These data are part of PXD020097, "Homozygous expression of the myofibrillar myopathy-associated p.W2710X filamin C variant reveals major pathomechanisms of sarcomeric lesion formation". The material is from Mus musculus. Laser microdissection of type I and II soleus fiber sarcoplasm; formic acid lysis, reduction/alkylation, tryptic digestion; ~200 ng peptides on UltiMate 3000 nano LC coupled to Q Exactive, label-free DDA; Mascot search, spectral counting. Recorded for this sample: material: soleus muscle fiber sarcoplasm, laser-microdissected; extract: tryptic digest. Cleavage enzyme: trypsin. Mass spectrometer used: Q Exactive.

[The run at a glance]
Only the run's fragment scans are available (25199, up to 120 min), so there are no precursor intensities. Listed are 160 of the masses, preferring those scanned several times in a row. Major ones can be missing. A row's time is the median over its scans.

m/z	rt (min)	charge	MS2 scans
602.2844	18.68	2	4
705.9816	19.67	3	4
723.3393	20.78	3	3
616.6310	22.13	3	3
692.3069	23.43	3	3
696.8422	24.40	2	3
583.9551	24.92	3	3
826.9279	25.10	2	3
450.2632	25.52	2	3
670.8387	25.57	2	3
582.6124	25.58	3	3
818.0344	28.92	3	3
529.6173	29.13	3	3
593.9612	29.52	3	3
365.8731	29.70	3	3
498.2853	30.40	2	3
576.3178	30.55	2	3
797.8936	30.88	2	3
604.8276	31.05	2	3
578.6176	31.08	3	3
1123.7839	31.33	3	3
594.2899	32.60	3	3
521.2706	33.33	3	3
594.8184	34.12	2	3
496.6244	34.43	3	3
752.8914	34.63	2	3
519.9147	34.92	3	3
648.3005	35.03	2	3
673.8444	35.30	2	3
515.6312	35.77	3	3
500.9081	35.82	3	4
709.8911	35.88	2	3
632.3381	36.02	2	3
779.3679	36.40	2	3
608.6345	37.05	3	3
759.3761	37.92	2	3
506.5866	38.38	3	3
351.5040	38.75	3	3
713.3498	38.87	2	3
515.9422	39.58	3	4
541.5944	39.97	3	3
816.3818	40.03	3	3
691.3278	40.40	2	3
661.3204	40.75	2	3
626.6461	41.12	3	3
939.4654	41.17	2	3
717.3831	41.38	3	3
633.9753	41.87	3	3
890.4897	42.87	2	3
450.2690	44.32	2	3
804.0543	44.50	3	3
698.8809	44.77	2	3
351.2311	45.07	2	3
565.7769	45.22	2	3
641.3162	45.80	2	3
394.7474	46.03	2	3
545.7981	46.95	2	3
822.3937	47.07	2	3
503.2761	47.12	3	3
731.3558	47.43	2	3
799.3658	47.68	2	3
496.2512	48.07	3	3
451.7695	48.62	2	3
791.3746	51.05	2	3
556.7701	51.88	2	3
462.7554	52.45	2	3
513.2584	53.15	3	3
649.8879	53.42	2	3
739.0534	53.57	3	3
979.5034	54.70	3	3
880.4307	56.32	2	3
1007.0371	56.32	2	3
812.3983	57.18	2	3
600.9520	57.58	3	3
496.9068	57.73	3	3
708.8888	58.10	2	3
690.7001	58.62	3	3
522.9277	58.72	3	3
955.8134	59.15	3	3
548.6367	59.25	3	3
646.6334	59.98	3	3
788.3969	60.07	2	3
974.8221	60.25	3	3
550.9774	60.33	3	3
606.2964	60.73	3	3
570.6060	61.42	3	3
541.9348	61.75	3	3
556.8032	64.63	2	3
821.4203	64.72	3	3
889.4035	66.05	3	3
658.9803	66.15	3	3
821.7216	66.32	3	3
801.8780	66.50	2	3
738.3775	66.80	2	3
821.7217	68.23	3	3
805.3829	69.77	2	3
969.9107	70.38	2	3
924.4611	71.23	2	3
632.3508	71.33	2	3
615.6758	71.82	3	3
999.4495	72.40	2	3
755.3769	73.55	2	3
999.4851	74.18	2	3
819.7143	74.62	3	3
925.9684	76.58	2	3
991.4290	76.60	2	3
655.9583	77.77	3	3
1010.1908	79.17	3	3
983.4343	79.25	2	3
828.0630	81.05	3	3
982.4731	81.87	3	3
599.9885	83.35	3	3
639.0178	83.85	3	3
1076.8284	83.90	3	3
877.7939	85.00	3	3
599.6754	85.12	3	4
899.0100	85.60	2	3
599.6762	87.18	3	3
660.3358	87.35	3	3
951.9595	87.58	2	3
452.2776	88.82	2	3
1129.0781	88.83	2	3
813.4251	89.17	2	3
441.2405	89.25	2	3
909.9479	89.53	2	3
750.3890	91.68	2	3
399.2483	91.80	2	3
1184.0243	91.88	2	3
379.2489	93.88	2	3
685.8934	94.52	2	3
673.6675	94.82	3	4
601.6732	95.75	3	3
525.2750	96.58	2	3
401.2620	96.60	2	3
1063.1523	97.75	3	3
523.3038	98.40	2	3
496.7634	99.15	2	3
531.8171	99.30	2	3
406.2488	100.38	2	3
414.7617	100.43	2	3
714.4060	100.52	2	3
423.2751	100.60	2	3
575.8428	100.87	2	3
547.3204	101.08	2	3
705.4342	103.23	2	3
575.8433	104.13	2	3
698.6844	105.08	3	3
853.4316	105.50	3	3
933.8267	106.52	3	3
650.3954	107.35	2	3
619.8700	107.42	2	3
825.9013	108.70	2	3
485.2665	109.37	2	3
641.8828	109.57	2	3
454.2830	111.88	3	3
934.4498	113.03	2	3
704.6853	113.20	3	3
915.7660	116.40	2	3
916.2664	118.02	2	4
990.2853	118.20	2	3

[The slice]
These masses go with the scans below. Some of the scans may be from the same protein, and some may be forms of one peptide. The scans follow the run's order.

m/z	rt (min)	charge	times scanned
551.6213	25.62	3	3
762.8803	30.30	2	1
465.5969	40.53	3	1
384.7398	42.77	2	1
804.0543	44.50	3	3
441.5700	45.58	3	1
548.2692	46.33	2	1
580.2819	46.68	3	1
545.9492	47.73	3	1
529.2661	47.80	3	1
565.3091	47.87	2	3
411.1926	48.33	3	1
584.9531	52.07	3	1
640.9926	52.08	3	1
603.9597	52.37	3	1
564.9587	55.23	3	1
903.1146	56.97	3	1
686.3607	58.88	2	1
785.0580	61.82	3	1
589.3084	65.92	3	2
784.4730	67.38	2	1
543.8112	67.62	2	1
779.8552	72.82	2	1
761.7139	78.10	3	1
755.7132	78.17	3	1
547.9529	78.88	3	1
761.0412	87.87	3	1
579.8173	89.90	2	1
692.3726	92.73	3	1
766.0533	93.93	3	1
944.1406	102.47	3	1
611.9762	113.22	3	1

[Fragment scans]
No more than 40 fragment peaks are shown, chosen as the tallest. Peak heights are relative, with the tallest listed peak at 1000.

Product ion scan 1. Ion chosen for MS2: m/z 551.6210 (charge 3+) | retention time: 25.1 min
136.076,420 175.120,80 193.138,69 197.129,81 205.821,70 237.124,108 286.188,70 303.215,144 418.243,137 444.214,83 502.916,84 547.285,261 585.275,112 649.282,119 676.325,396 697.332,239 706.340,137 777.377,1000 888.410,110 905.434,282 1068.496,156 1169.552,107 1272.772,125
Interpreted peaks: imm(Y) = 136.076, y2-NH3 = 286.188, y2 = 303.215, y3 = 418.243, y7-H2O++ = 444.214, y4 = 547.285, y9++ = 585.275, y5 = 676.325, y11-H2O++ = 697.332, y11++ = 706.340, y6 = 777.377, y7-NH3 = 888.410, y7 = 905.434, y8 = 1068.496, y9 = 1169.552
Rank 1: IKELTYQTEEDRK [0.99]
From: Myosin-7 (Myh7, Q91Z83)

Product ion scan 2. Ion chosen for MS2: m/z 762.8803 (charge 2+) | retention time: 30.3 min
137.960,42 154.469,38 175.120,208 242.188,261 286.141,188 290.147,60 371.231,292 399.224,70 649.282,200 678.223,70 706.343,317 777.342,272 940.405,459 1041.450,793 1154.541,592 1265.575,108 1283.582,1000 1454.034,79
Relative to scan 1, the neutral mass is about 128.10 Da lighter. Shifted by that mass: scan 1's y2 to 175.120 (y1 here), y3 to 290.147 (y2 here), y6 to 649.282 (y5 here), y7 to 777.342 (y6 here), y8 to 940.405 (y7 here).
Interpreted peaks: y1 = 175.120, b2 = 242.188, y2 = 290.147, b3 = 371.231, y5 = 649.282, y11++ = 706.343, y6 = 777.342, y7 = 940.405, y8 = 1041.450, y9 = 1154.541, y10-H2O = 1265.575, y10 = 1283.582
Rank 1: IKELTYQTEEDR [0.99]
From: Myosin-7 (Myh7, Q91Z83)

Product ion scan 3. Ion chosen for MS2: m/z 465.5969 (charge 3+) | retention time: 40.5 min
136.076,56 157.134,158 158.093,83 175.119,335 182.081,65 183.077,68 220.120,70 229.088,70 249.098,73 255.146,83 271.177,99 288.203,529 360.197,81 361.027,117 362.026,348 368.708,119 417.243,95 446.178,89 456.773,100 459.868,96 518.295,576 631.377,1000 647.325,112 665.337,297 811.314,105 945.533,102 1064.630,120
Interpreted peaks: a2 = 157.134, y1-NH3 = 158.093, y1 = 175.119, y2-NH3 = 271.177, y2 = 288.203, y3 = 417.243, y4 = 518.295, y5 = 631.377, b6-H2O = 647.325, b6 = 665.337, y8 = 945.533
Rank 1: ALQHNTVLTELR [0.99]
From: Leiomodin-2 (Lmod2, Q3UHZ5)

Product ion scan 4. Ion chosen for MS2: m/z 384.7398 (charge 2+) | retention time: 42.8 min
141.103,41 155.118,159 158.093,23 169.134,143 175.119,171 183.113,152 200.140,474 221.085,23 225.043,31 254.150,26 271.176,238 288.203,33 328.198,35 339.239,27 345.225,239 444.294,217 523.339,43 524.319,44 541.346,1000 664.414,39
Interpreted peaks: y1-NH3 = 158.093, y1 = 175.119, a2 = 200.140, internal PVG = 254.150, y5++ = 271.176, y2 = 288.203, y3-NH3 = 328.198, y3 = 345.225, y4 = 444.294, y5-NH3 = 524.319, y5 = 541.346
Rank 1: NLPVGLR [0.95]
From: Leiomodin-2 (Lmod2, Q3UHZ5)

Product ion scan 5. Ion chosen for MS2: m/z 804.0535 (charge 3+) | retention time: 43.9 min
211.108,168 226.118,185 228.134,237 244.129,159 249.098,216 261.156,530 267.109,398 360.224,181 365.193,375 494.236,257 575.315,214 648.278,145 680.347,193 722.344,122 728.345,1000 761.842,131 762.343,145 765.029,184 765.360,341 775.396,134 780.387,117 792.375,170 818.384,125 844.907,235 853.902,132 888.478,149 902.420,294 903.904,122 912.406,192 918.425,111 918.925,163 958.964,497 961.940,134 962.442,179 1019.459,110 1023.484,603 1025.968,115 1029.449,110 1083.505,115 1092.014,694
Interpreted peaks: b2-NH3 = 211.108, b2 = 228.134, y2-NH3 = 244.129, internal HE-H2O = 249.098, y2 = 261.156, internal HE = 267.109, y3 = 360.224, b3 = 365.193, b4 = 494.236, y5 = 575.315, y12++ = 680.347, b6 = 722.344, y19+++ = 728.345, b13++ = 761.842, b13++ isotope = 762.343, y7 = 775.396, y14++ = 780.387, b14++ = 818.384, y15++ = 844.907, b15++ = 853.902, y8 = 888.478, y16++ = 902.420, b16++ = 918.425, b16++ isotope = 918.925, y17++ = 958.964, b17++ = 961.940, b17++ isotope = 962.442, y18++ = 1023.484, b18++ = 1025.968, y19-NH3++ = 1083.505, y19++ = 1092.014
Rank 1: VQHELDEAEERADIAESQVNK [0.99]
From: Myosin-7 (Myh7, Q91Z83) (or a close relative)

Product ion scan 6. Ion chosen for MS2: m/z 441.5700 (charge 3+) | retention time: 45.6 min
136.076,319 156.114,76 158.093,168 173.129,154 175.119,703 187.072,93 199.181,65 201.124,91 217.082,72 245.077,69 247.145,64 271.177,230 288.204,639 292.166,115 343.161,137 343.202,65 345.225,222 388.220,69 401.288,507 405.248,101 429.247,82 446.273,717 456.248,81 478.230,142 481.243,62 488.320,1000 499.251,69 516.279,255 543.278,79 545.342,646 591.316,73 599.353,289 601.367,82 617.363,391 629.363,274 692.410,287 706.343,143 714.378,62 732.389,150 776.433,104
Interpreted peaks: imm(Y) = 136.076, y1-NH3 = 158.093, internal SL-CO = 173.129, y1 = 175.119, internal GE = 187.072, internal SL = 201.124, internal ES = 217.082, internal DE = 245.077, y2-NH3 = 271.177, y2 = 288.204, b2 = 292.166, y3 = 401.288, b4 = 478.230, y4 = 488.320, b5 = 591.316, y5-H2O = 599.353, y5 = 617.363, b6 = 706.343, y6-H2O = 714.378, y6 = 732.389
Rank 1: YKGELDESLLR [0.99]
From: Myomesin-1 (Myom1, Q62234)
Probable second peptide in the scan: KTSAQLFVTGIR, charge 3, m/z 440.93; its peaks: y3 = 345.225, b4 = 388.220, y4 = 446.273, b5 = 516.279, y5 = 545.342, b6 = 629.363, y6 = 692.410, b7 = 776.433

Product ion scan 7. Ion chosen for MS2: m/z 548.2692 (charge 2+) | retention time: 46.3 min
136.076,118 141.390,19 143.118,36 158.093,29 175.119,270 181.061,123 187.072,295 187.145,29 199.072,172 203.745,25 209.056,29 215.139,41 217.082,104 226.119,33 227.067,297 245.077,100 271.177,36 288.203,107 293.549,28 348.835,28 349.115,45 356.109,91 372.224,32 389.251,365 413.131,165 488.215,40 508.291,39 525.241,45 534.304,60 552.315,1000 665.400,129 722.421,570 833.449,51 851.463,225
Interpreted peaks: imm(Y) = 136.076, y1-NH3 = 158.093, y1 = 175.119, internal EG = 187.072, internal TI-CO = 187.145, internal TI = 215.139, a2 = 217.082, b2-H2O = 227.067, b2 = 245.077, y2-NH3 = 271.177, y2 = 288.203, b3-H2O = 356.109, y3-NH3 = 372.224, y3 = 389.251, b4-H2O = 413.131, y4-H2O = 534.304, y4 = 552.315, y5 = 665.400, y6 = 722.421, y7-H2O = 833.449, y7 = 851.463
Rank 1: EDEGLYTIR [0.99]
From: Myomesin-1 (Myom1, Q62234)

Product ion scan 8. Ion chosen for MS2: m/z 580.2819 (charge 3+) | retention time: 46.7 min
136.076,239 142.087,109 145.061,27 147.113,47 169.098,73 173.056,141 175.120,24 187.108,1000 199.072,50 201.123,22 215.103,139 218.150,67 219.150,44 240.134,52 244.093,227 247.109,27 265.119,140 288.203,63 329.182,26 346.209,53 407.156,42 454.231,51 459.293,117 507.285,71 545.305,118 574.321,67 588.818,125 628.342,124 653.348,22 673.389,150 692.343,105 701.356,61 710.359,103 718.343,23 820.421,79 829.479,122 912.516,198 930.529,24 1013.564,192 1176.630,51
Interpreted peaks: none
Rank 1: none found

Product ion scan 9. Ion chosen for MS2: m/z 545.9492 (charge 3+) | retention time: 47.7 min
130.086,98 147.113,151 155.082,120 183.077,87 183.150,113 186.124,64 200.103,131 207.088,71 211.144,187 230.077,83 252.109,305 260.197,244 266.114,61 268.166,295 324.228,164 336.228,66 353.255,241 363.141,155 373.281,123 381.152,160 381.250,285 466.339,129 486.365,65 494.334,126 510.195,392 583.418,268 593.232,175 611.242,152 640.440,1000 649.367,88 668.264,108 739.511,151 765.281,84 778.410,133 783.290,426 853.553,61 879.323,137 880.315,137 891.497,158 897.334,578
Interpreted peaks: y1-NH3 = 130.086, y1 = 147.113, internal GP = 155.082, internal PL-CO = 183.150, internal PL = 211.144, internal DN = 230.077, b2 = 252.109, y2 = 260.197, internal GPL = 268.166, internal PLI = 324.228, b3-H2O = 363.141, y3 = 373.281, b3 = 381.152, internal GPLI = 381.250, y4 = 486.365, b4 = 510.195, y5 = 583.418, b5-H2O = 593.232, b5 = 611.242, y6 = 640.440, b6 = 668.264, y7 = 739.511, b7-H2O = 765.281, b7 = 783.290, y8 = 853.553, b8-H2O = 879.323, b8-NH3 = 880.315, b8 = 897.334
Rank 1: HNEETGDNVGPLIIK [0.99]
From: CDGSH iron-sulfur domain-containing protein 1 (Cisd1, Q91WS0)

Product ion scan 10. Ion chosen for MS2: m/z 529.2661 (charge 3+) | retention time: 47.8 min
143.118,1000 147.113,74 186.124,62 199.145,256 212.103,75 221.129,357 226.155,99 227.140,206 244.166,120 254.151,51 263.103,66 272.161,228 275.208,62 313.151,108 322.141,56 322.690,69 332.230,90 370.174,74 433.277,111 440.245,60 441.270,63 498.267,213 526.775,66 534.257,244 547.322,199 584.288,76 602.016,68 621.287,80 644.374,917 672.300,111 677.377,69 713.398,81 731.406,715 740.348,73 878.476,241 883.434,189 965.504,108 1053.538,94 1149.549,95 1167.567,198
Interpreted peaks: a1 = 143.118, y1 = 147.113, internal GK = 186.124, internal PN = 212.103, a2 = 244.166, b2-H2O = 254.151, internal FD = 263.103, b2 = 272.161, y2 = 275.208, internal PNT = 313.151, internal SSF = 322.141, y6++ = 322.690, y3 = 332.230, internal PNTG = 370.174, y4 = 433.277, internal PNTGK = 498.267, y10++ = 526.775, b4 = 534.257, y5 = 547.322, y11++ = 584.288, b5 = 621.287, y6 = 644.374, y7-H2O = 713.398, y7 = 731.406, y8 = 878.476, y9 = 965.504, y11-H2O = 1149.549, y11 = 1167.567
Rank 1: (cam)-LTFDSSFSPNTGKK [0.75]
From: Non-selective voltage-gated ion channel VDAC1 (Vdac1, Q60932), if the peptide is right

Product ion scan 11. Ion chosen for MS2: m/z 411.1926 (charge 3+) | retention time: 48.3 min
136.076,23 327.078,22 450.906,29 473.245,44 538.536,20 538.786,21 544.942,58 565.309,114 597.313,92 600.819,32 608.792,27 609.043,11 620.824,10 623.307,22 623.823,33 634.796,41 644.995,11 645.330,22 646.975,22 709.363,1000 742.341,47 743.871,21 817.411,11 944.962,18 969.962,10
Interpreted peaks: none
Rank 1: not identified

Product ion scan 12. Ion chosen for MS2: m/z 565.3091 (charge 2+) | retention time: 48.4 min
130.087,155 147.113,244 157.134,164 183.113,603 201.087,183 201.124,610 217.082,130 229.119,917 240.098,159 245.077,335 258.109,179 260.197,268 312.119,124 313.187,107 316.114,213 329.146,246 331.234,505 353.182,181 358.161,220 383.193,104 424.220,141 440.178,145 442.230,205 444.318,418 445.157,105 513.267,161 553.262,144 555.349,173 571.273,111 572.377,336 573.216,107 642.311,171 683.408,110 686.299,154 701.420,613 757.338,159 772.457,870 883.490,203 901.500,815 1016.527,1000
Interpreted peaks: y1-NH3 = 130.087, y1 = 147.113, internal EA = 201.087, a2 = 201.124, internal DE-CO = 217.082, b2 = 229.119, internal EQ-H2O = 240.098, internal DE = 245.077, internal EQ = 258.109, y2 = 260.197, internal QLA = 313.187, internal DEA = 316.114, internal AEQ = 329.146, y3 = 331.234, b3 = 358.161, internal AEQL = 442.230, y4 = 444.318, internal DEAE = 445.157, y5-NH3 = 555.349, y5 = 572.377, y6-H2O = 683.408, b6 = 686.299, y6 = 701.420, y7 = 772.457, y8-H2O = 883.490, y8 = 901.500, y9 = 1016.527
Rank 1: LDEAEQLALK [0.50] or LDEAEQIALK [0.50]
I/L variants: identical fragment masses.
From: Myosin-7 (Myh7, Q91Z83) (or a close relative)

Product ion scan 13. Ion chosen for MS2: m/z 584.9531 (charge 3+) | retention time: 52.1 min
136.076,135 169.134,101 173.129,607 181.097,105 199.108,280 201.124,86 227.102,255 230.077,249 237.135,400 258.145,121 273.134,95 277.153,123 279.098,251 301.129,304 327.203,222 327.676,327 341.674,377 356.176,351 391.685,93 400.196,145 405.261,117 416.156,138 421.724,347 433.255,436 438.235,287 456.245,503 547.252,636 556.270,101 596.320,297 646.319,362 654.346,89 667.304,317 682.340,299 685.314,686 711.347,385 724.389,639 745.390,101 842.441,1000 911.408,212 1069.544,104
Interpreted peaks: imm(Y) = 136.076, b3 = 230.077, internal PTK = 327.203, b8++ = 391.685, internal VHY = 400.196, internal HYD = 416.156, y7++ = 421.724, internal PVVH = 433.255, internal PTKE = 456.245, y4 = 547.252, b6 = 556.270, internal PVVHY = 596.320, y5 = 646.319, b7-H2O = 667.304, internal PTKEPE = 682.340, b7 = 685.314, internal PVVHYD = 711.347, y6 = 745.390, y7 = 842.441, b9 = 911.408
Rank 1: GGDPTKEPEPVVHYDI [0.99]
From: NADH dehydrogenase [ubiquinone] 1 beta subcomplex subunit 8, mitochondrial (Ndufb8, Q9D6J5)

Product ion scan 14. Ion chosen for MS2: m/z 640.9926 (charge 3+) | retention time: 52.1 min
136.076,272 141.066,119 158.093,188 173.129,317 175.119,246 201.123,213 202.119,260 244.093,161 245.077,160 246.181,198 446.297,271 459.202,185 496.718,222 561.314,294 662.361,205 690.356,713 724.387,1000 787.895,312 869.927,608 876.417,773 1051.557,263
Interpreted peaks: y3++ = 173.129, y2 = 246.181, y4 = 446.297, b4 = 561.314, a5 = 662.361, b5 = 690.356, b7 = 876.417
Rank 1: (cam)-RVTFEADENENITVVK [0.35]
From: MICOS complex subunit Mic19 (Chchd3, Q9CRB9), if the peptide is right

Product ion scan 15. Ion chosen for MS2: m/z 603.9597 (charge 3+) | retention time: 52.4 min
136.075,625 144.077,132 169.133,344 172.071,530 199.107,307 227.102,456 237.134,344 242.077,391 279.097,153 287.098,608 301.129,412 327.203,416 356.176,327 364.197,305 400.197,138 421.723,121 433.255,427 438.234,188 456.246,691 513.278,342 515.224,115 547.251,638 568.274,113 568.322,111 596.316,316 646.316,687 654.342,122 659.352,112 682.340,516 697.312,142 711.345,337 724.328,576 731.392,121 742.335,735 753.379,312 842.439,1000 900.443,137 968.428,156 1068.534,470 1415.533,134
Interpreted peaks: imm(Y) = 136.075, a2 = 144.077, b2 = 172.071, internal PT = 199.107, internal EP = 227.102, internal VH = 237.134, internal YD = 279.097, b3 = 287.098, internal HY = 301.129, internal PTK = 327.203, internal VHY = 400.197, y7++ = 421.723, internal PVVH = 433.255, internal PTKE = 456.246, internal VHYD = 515.224, y4 = 547.251, internal PVVHY = 596.316, y5 = 646.316, internal PEPVVH = 659.352, internal PTKEPE = 682.340, internal PVVHYD = 711.345, b7-H2O = 724.328, b7 = 742.335, y13-H2O++ = 753.379, y7 = 842.439, b9 = 968.428, y9 = 1068.534
Rank 1: (cam)-GGDPTKEPEPVVHYDI [0.35]
From: NADH dehydrogenase [ubiquinone] 1 beta subcomplex subunit 8, mitochondrial (Ndufb8, Q9D6J5), if the peptide is right

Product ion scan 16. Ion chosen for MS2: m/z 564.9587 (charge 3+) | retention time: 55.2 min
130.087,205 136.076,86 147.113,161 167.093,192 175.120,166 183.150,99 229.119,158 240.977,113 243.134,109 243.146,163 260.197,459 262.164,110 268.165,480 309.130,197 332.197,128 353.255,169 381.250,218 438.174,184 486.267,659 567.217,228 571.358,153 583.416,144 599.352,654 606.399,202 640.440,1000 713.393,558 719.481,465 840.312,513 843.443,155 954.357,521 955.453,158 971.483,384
Against scan 9, this peptide measures about 57.03 Da heavier. The peaks in common include scan 9's y1, y2, y5 and y6. Shifted by that mass: scan 9's b2 to 309.130, b3 to 438.174, b4 to 567.217, b7 to 840.312, b8 to 954.357.
Interpreted peaks: y1-NH3 = 130.087, y1 = 147.113, a1 = 167.093, y2 = 260.197, internal GPL = 268.165, b2 = 309.130, internal GPLI = 381.250, b3 = 438.174, b4 = 567.217, y5 = 583.416, y6 = 640.440, b7 = 840.312, b8 = 954.357
Rank 1: (cam)-HNEETGDNVGPLIIK [0.50] or H(cam)NEETGDNVGPLIIK [0.20]
Same sequence; the site is what is uncertain.
From: CDGSH iron-sulfur domain-containing protein 1 (Cisd1, Q91WS0), if the peptide is right

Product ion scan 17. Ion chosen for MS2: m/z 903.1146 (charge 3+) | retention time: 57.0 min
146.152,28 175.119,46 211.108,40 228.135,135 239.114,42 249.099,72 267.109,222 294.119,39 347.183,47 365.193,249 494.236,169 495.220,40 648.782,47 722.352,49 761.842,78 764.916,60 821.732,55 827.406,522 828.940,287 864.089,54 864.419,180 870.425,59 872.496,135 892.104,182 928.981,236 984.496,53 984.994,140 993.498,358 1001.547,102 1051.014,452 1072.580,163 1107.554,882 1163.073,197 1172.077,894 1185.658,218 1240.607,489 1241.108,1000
Against scan 5, the neutral mass is about 297.18 Da heavier. The peaks in common include that scan's b2, b3, b4, b6 and b13++. Moved by the same mass, divided by the ion's charge: scan 5's y5 to 872.496 (y7 here), y7 to 1072.580 (y9 here), y8 to 1185.658 (y10 here), y12++ to 828.940 (y14++ here), y14++ to 928.981 (y16++ here).
Interpreted peaks: y1 = 175.119, b2-NH3 = 211.108, b2 = 228.135, internal HE-CO = 239.114, internal HE-H2O = 249.099, internal HE = 267.109, b3-H2O = 347.183, b3 = 365.193, b4 = 494.236, internal HELD = 495.220, b6 = 722.352, b13++ = 761.842, y21+++ = 827.406, y14++ = 828.940, y7 = 872.496, y16++ = 928.981, y17-NH3++ = 984.994, y17++ = 993.498, y8 = 1001.547, y18++ = 1051.014, y9 = 1072.580, y19++ = 1107.554, y20-H2O++ = 1163.073, y20++ = 1172.077, y10 = 1185.658, y21++ = 1240.607, y21++ isotope = 1241.108
Rank 1: VQHELDEAEERADIAESQVNK(fo)LR [0.80] or VQHELDEAEERADIAES(fo)QVNKLR [0.10]
Same sequence; the site is what is uncertain.
From: Myosin-7 (Myh7, Q91Z83) (or a close relative)

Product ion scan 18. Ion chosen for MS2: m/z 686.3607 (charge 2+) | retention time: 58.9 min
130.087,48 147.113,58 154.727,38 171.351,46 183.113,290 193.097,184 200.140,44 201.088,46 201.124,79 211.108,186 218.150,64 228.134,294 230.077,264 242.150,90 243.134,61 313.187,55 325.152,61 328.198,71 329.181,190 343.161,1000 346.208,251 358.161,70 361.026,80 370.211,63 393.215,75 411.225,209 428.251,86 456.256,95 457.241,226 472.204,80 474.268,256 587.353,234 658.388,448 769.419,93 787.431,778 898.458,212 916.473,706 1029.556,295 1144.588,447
Interpreted peaks: y1-NH3 = 130.087, y1 = 147.113, a2 = 200.140, internal EA = 201.088, y2-NH3 = 201.124, b2-NH3 = 211.108, y2 = 218.150, b2 = 228.134, internal ND = 230.077, internal LQ = 242.150, internal LE = 243.134, internal ALQ = 313.187, b3-H2O = 325.152, y3-H2O = 328.198, y3-NH3 = 329.181, b3 = 343.161, y3 = 346.208, internal DLE = 358.161, internal LQQ = 370.211, y4-H2O = 456.256, y4-NH3 = 457.241, internal NDLE = 472.204, y4 = 474.268, y5 = 587.353, y6 = 658.388, y7-H2O = 769.419, y7 = 787.431, b8 = 898.458, y8 = 916.473, y9 = 1029.556, y10 = 1144.588
Rank 1: LNDLEEALQQAK [0.99]
From: Keratin, type II cytoskeletal 2 epidermal (KRT2, P35908, Homo sapiens) (or a close relative), a common contaminant

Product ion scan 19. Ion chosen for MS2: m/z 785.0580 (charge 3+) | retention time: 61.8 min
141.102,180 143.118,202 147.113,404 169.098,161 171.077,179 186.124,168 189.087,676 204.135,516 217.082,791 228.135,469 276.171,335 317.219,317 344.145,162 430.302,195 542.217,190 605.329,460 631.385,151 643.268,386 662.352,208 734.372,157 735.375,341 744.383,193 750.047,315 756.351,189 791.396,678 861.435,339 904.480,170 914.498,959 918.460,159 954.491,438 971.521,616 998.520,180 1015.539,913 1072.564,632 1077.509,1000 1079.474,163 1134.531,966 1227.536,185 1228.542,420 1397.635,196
Interpreted peaks: none
Rank 1: no confident match

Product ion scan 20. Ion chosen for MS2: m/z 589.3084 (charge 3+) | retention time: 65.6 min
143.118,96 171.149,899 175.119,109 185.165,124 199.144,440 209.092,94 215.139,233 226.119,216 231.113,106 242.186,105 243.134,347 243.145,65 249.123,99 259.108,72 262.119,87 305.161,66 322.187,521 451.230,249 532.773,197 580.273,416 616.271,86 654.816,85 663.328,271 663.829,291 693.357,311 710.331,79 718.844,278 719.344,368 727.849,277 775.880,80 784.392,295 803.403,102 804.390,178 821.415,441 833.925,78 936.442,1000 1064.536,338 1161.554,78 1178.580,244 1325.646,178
Interpreted peaks: a2 = 171.149, y1 = 175.119, b2 = 199.144, internal IE-CO = 215.139, y3++ = 226.119, internal IE = 243.134, internal NK = 243.145, internal FN = 262.119, y2-NH3 = 305.161, y2 = 322.187, y3 = 451.230, y8++ = 532.773, y4 = 580.273, y10-NH3++ = 654.816, y10++ = 663.328, y10++ isotope = 663.829, y5 = 693.357, y11-H2O++ = 718.844, y11-H2O++ isotope = 719.344, y11++ = 727.849, y12-NH3++ = 775.880, y12++ = 784.392, y6-H2O = 803.403, y6-NH3 = 804.390, y6 = 821.415, y13++ = 833.925, y7 = 936.442, y8 = 1064.536, y9-NH3 = 1161.554, y9 = 1178.580, y10 = 1325.646
Rank 1: VVIEFNKDQLEEFR [0.99]
From: Myosin light chain 6B (Myl6b, Q8CI43)

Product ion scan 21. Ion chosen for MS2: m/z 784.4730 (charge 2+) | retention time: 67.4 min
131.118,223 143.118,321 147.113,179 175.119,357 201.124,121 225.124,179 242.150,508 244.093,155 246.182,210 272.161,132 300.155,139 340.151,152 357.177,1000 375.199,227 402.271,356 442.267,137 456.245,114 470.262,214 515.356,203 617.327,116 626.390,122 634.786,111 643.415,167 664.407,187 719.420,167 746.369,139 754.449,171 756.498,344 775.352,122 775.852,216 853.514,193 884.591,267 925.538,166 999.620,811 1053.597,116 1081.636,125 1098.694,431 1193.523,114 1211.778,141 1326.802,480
Interpreted peaks: y1 = 147.113, b2-NH3 = 225.124, b2 = 242.150, internal QD = 244.093, y2 = 246.182, b3-NH3 = 340.151, b3 = 357.177, y3 = 402.271, a4 = 442.267, internal QDLV = 456.245, b4 = 470.262, y4 = 515.356, y5-NH3 = 626.390, y5 = 643.415, y12-NH3++ = 719.420, y6 = 756.498, y7 = 884.591, b8 = 925.538, y8 = 999.620, b9 = 1053.597, y9 = 1098.694, y10 = 1211.778, y11 = 1326.802
Rank 1: LQDLVDKLQLK(fo)VK [0.90]
From: Myosin-7 (Myh7, Q91Z83) (or a close relative)

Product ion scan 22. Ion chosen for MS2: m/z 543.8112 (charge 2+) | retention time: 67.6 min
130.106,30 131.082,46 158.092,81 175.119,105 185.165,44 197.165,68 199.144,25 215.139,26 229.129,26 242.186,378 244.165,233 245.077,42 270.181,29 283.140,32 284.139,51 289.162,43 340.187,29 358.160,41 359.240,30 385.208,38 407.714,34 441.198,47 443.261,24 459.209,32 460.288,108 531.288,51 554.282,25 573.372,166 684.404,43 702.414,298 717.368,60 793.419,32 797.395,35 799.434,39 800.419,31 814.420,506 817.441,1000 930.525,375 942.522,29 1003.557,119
Interpreted peaks: none
Rank 1: no confident match

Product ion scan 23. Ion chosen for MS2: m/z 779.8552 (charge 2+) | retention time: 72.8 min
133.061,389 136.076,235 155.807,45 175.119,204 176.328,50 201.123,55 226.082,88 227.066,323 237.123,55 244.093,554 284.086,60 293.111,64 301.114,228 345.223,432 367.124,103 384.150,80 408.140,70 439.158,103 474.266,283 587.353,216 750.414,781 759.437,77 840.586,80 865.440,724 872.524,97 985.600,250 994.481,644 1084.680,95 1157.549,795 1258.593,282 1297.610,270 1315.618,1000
Interpreted peaks: imm(Y) = 136.076, y1 = 175.119, b2-H2O = 226.082, b2-NH3 = 227.066, b2 = 244.093, b3-NH3 = 284.086, internal YE = 293.111, b3 = 301.114, y3 = 345.223, b4-H2O = 384.150, internal YED = 408.140, y4 = 474.266, y5 = 587.353, y6 = 750.414, y7 = 865.440, y8 = 994.481, y9 = 1157.549, y10 = 1258.593, y11-H2O = 1297.610, y11 = 1315.618
Rank 1: DQGTYEDYLEGLR [0.99]
From: Myosin light chain 6B (Myl6b, Q8CI43)

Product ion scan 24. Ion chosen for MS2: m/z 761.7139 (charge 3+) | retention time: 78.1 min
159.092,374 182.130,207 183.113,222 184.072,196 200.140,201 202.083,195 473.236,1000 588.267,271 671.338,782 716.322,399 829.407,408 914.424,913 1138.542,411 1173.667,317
Interpreted peaks: imm(W) = 159.092, b2-H2O = 184.072, b2 = 202.083, y4 = 473.236, b6 = 588.267, y6 = 671.338, b7 = 716.322, b8 = 829.407, y8 = 914.424, y10-NH3 = 1138.542
Rank 1: (cam)-SGVTGEQIWLQINEPTPNDK [0.40]
From: Myomesin-1 (Myom1, Q62234), if the peptide is right

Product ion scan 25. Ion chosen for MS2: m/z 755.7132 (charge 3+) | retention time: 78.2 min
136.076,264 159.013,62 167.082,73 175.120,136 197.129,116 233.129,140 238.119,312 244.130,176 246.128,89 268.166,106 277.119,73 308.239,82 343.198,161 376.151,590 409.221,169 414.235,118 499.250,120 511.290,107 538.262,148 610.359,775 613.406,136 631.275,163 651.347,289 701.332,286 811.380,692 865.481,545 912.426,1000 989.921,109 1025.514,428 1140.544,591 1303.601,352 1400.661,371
Interpreted peaks: imm(Y) = 136.076, y1 = 175.120, internal PV = 197.129, b2 = 244.130, internal PVA = 268.166, internal PYD = 376.151, y3 = 409.221, b5 = 511.290, y4 = 538.262, b6 = 610.359, internal PSAPYD = 631.275, y5 = 651.347, y6 = 811.380, b9 = 865.481, y7 = 912.426, y8 = 1025.514, y9 = 1140.544, y10 = 1303.601, y11 = 1400.661
Rank 1: KDPVAVPSAPYDITC(cam)LESFR [0.99]
From: Myomesin-1 (Myom1, Q62234)

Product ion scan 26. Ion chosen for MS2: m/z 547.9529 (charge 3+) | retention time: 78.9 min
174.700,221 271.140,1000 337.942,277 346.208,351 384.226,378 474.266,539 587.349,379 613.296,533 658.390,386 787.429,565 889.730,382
Against scan 18, the neutral mass is about 270.13 Da heavier. The peaks in common include scan 18's y3, y4, y5, y6 and y7. Moved by the same mass: that scan's b3 to 613.296 (b5 here).
Interpreted peaks: b2 = 271.140, y3 = 346.208, b3 = 384.226, y4 = 474.266, y5 = 587.349, b5 = 613.296, y6 = 658.390, y7 = 787.429
Rank 1: (fo)-NKLNDLEEALQQAK [0.55] or NK(fo)LNDLEEALQQAK [0.35]
Same sequence; the site is what is uncertain.
From: Keratin, type II cytoskeletal 2 epidermal (KRT2, P35908, Homo sapiens) (or a close relative), a common contaminant

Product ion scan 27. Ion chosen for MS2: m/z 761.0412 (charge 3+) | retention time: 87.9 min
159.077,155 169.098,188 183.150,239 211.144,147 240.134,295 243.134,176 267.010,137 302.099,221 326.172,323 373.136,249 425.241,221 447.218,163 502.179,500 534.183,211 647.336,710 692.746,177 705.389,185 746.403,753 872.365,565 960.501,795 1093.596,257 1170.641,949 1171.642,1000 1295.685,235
Interpreted peaks: a2 = 159.077, internal AP = 169.098, internal PL-CO = 183.150, internal PL = 211.144, internal APA = 240.134, internal EI = 243.134, b3 = 302.099, internal PLD = 326.172, b4 = 373.136, internal PLDV = 425.241, y4 = 447.218, b5 = 502.179, y6 = 647.336, y14++ = 705.389, y7 = 746.403, b9 = 872.365, y9 = 960.501, y11 = 1170.641, y11 isotope = 1171.642, y13-NH3 = 1295.685
Rank 1: DADAEIEGAPAAPLDVVSLDANK [0.90]
From: Myomesin-1 (Myom1, Q62234)

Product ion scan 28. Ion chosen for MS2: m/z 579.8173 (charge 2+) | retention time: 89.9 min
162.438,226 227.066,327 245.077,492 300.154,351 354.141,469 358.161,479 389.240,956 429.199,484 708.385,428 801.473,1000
Interpreted peaks: b2-H2O = 227.066, b2 = 245.077, internal AVE = 300.154, b3 = 358.161, y3 = 389.240, b4 = 429.199, y7 = 801.473
Rank 1: (fo)-SELAVEILEK [0.40]
From: Myomesin-1 (Myom1, Q62234), if the peptide is right

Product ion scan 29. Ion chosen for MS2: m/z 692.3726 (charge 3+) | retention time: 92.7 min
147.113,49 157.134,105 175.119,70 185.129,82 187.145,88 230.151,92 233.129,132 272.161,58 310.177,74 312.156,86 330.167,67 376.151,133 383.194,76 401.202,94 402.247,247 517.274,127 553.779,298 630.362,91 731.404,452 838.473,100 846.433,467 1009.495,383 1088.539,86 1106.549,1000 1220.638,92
Interpreted peaks: a2 = 157.134, y1 = 175.119, b2 = 185.129, b3 = 272.161, internal LSE-H2O = 312.156, internal LSE = 330.167, internal PYD = 376.151, b4-H2O = 383.194, b4 = 401.202, y3 = 402.247, y4 = 517.274, y9++ = 553.779, y5 = 630.362, y6 = 731.404, b9-H2O = 838.473, y7 = 846.433, y8 = 1009.495, y9-H2O = 1088.539, y9 = 1106.549
Rank 1: ALSEIAGITLPYDTLDQVR [0.99]
From: NADH-ubiquinone oxidoreductase 75 kDa subunit, mitochondrial (Ndufs1, Q91VD9)

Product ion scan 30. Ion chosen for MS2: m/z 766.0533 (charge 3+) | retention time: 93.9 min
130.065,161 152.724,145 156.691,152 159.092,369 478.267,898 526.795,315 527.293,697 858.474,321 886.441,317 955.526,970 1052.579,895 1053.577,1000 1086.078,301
Interpreted peaks: imm(W) = 159.092, y8++ = 478.267, y9++ = 526.795, y7 = 858.474, b8 = 886.441, y8 = 955.526, y9 = 1052.579, y9 isotope = 1053.577
Rank 1: ALNLTC(cam)NVWGDPPPEVSWLK [0.60]
From: Myomesin-1 (Myom1, Q62234), if the peptide is right

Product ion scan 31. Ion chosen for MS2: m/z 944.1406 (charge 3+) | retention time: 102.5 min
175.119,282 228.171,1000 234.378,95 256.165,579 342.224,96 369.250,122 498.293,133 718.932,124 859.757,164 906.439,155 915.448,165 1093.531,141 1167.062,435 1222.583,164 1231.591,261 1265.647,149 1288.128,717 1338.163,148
Interpreted peaks: y1 = 175.119, a2 = 228.171, b2 = 256.165, b3 = 369.250, b4 = 498.293, y14-NH3++ = 906.439, y17++ = 1093.531, y18++ = 1167.062, y19-H2O++ = 1222.583, y19++ = 1231.591, y20++ = 1288.128
Rank 1: (cam)-VVIEFNKDQLEEFREAFELFDR [0.40]
From: Myosin light chain 6B (Myl6b, Q8CI43), if the peptide is right

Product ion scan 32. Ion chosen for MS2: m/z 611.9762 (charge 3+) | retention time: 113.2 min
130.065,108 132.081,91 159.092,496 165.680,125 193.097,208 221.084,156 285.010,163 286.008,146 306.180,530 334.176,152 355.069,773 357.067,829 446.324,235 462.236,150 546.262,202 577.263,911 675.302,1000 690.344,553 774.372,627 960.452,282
Interpreted peaks: imm(W) = 159.092, a1 = 193.097, a2 = 306.180, b2 = 334.176, b3 = 462.236, y4 = 546.262, b4 = 577.263, y5 = 675.302, b5 = 690.344, y6 = 774.372, y7 = 960.452
Rank 1: (cam)-YLQDLLAWVEENQR [0.75]
From: Plectin (Plec, Q9QXS1), if the peptide is right

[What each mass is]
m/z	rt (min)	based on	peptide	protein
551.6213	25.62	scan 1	IKELTYQTEEDRK	Myh7
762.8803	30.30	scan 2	IKELTYQTEEDR	Myh7
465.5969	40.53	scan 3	ALQHNTVLTELR	Lmod2
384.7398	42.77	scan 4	NLPVGLR	Lmod2
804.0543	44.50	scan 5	VQHELDEAEERADIAESQVNK	Myh7 (or a close relative)
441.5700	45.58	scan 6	YKGELDESLLR	Myom1
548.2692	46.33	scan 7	EDEGLYTIR	Myom1
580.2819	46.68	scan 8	unassigned	-
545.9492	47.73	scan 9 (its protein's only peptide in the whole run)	HNEETGDNVGPLIIK	Cisd1 (rests on one peptide)
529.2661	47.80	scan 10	(cam)-LTFDSSFSPNTGKK (uncertain)	Vdac1, if the peptide is right
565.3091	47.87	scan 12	LDEAEQLALK (I or L uncertain)	Myh7 (or a close relative)
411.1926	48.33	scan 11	unassigned	-
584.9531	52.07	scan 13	GGDPTKEPEPVVHYDI	Ndufb8
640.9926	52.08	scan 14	(cam)-RVTFEADENENITVVK (only a guess)	Chchd3, if the peptide is right
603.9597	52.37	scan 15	(cam)-GGDPTKEPEPVVHYDI (only a guess)	Ndufb8, if the peptide is right
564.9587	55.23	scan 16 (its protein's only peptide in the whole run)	(cam)-HNEETGDNVGPLIIK (uncertain)	Cisd1, if the peptide is right (rests on one peptide)
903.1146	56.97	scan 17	VQHELDEAEERADIAESQVNK(fo)LR (site uncertain)	Myh7 (or a close relative)
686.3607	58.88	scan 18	LNDLEEALQQAK	KRT2 of Homo sapiens (or a close relative), a contaminant
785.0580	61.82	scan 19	unassigned	-
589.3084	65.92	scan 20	VVIEFNKDQLEEFR	Myl6b
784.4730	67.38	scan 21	LQDLVDKLQLK(fo)VK	Myh7 (or a close relative)
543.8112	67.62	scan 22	unassigned	-
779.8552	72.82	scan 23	DQGTYEDYLEGLR	Myl6b
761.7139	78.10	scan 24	(cam)-SGVTGEQIWLQINEPTPNDK (only a guess)	Myom1, if the peptide is right
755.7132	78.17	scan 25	KDPVAVPSAPYDITC(cam)LESFR	Myom1
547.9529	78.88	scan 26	(fo)-NKLNDLEEALQQAK (site uncertain)	KRT2 of Homo sapiens (or a close relative), a contaminant
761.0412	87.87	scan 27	DADAEIEGAPAAPLDVVSLDANK	Myom1
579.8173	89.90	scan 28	(fo)-SELAVEILEK (only a guess)	Myom1, if the peptide is right
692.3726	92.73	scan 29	ALSEIAGITLPYDTLDQVR	Ndufs1
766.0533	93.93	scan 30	ALNLTC(cam)NVWGDPPPEVSWLK (uncertain)	Myom1, if the peptide is right
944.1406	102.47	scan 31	(cam)-VVIEFNKDQLEEFREAFELFDR (only a guess)	Myl6b, if the peptide is right
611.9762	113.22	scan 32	(cam)-YLQDLLAWVEENQR (uncertain)	Plec, if the peptide is right

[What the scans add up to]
- Scans 1, 2, 5, 12, 17 and 21: 6 peptides of Myosin-7 (Myh7, Q91Z83). These scans cover residues 1797-1806, 1847-1859, 1864-1876 and 1899-1921 of its 1935 residues. 4 of the peptides could also come from a close relative.
- Scans 3 and 4: 2 peptides of Leiomodin-2 (Lmod2, Q3UHZ5). These scans cover residues 45-51 and 298-309 of its 550 residues.
- Scans 6, 7, 25 and 27: 4 peptides of Myomesin-1 (Myom1, Q62234). These scans cover residues 353-363, 455-463, 481-503 and 910-929 of its 1667 residues. Scans 24, 28 and 30 may belong here too.
- Scans 18 and 26: 2 peptides of Keratin, type II cytoskeletal 2 epidermal (KRT2, P35908, Homo sapiens), a common contaminant. These scans cover residues 440-453 of its 639 residues.
- Scans 20 and 23: 2 peptides of Myosin light chain 6B (Myl6b, Q8CI43). These scans cover residues 56-69 and 138-150 of its 207 residues. Scan 31 may belong here too.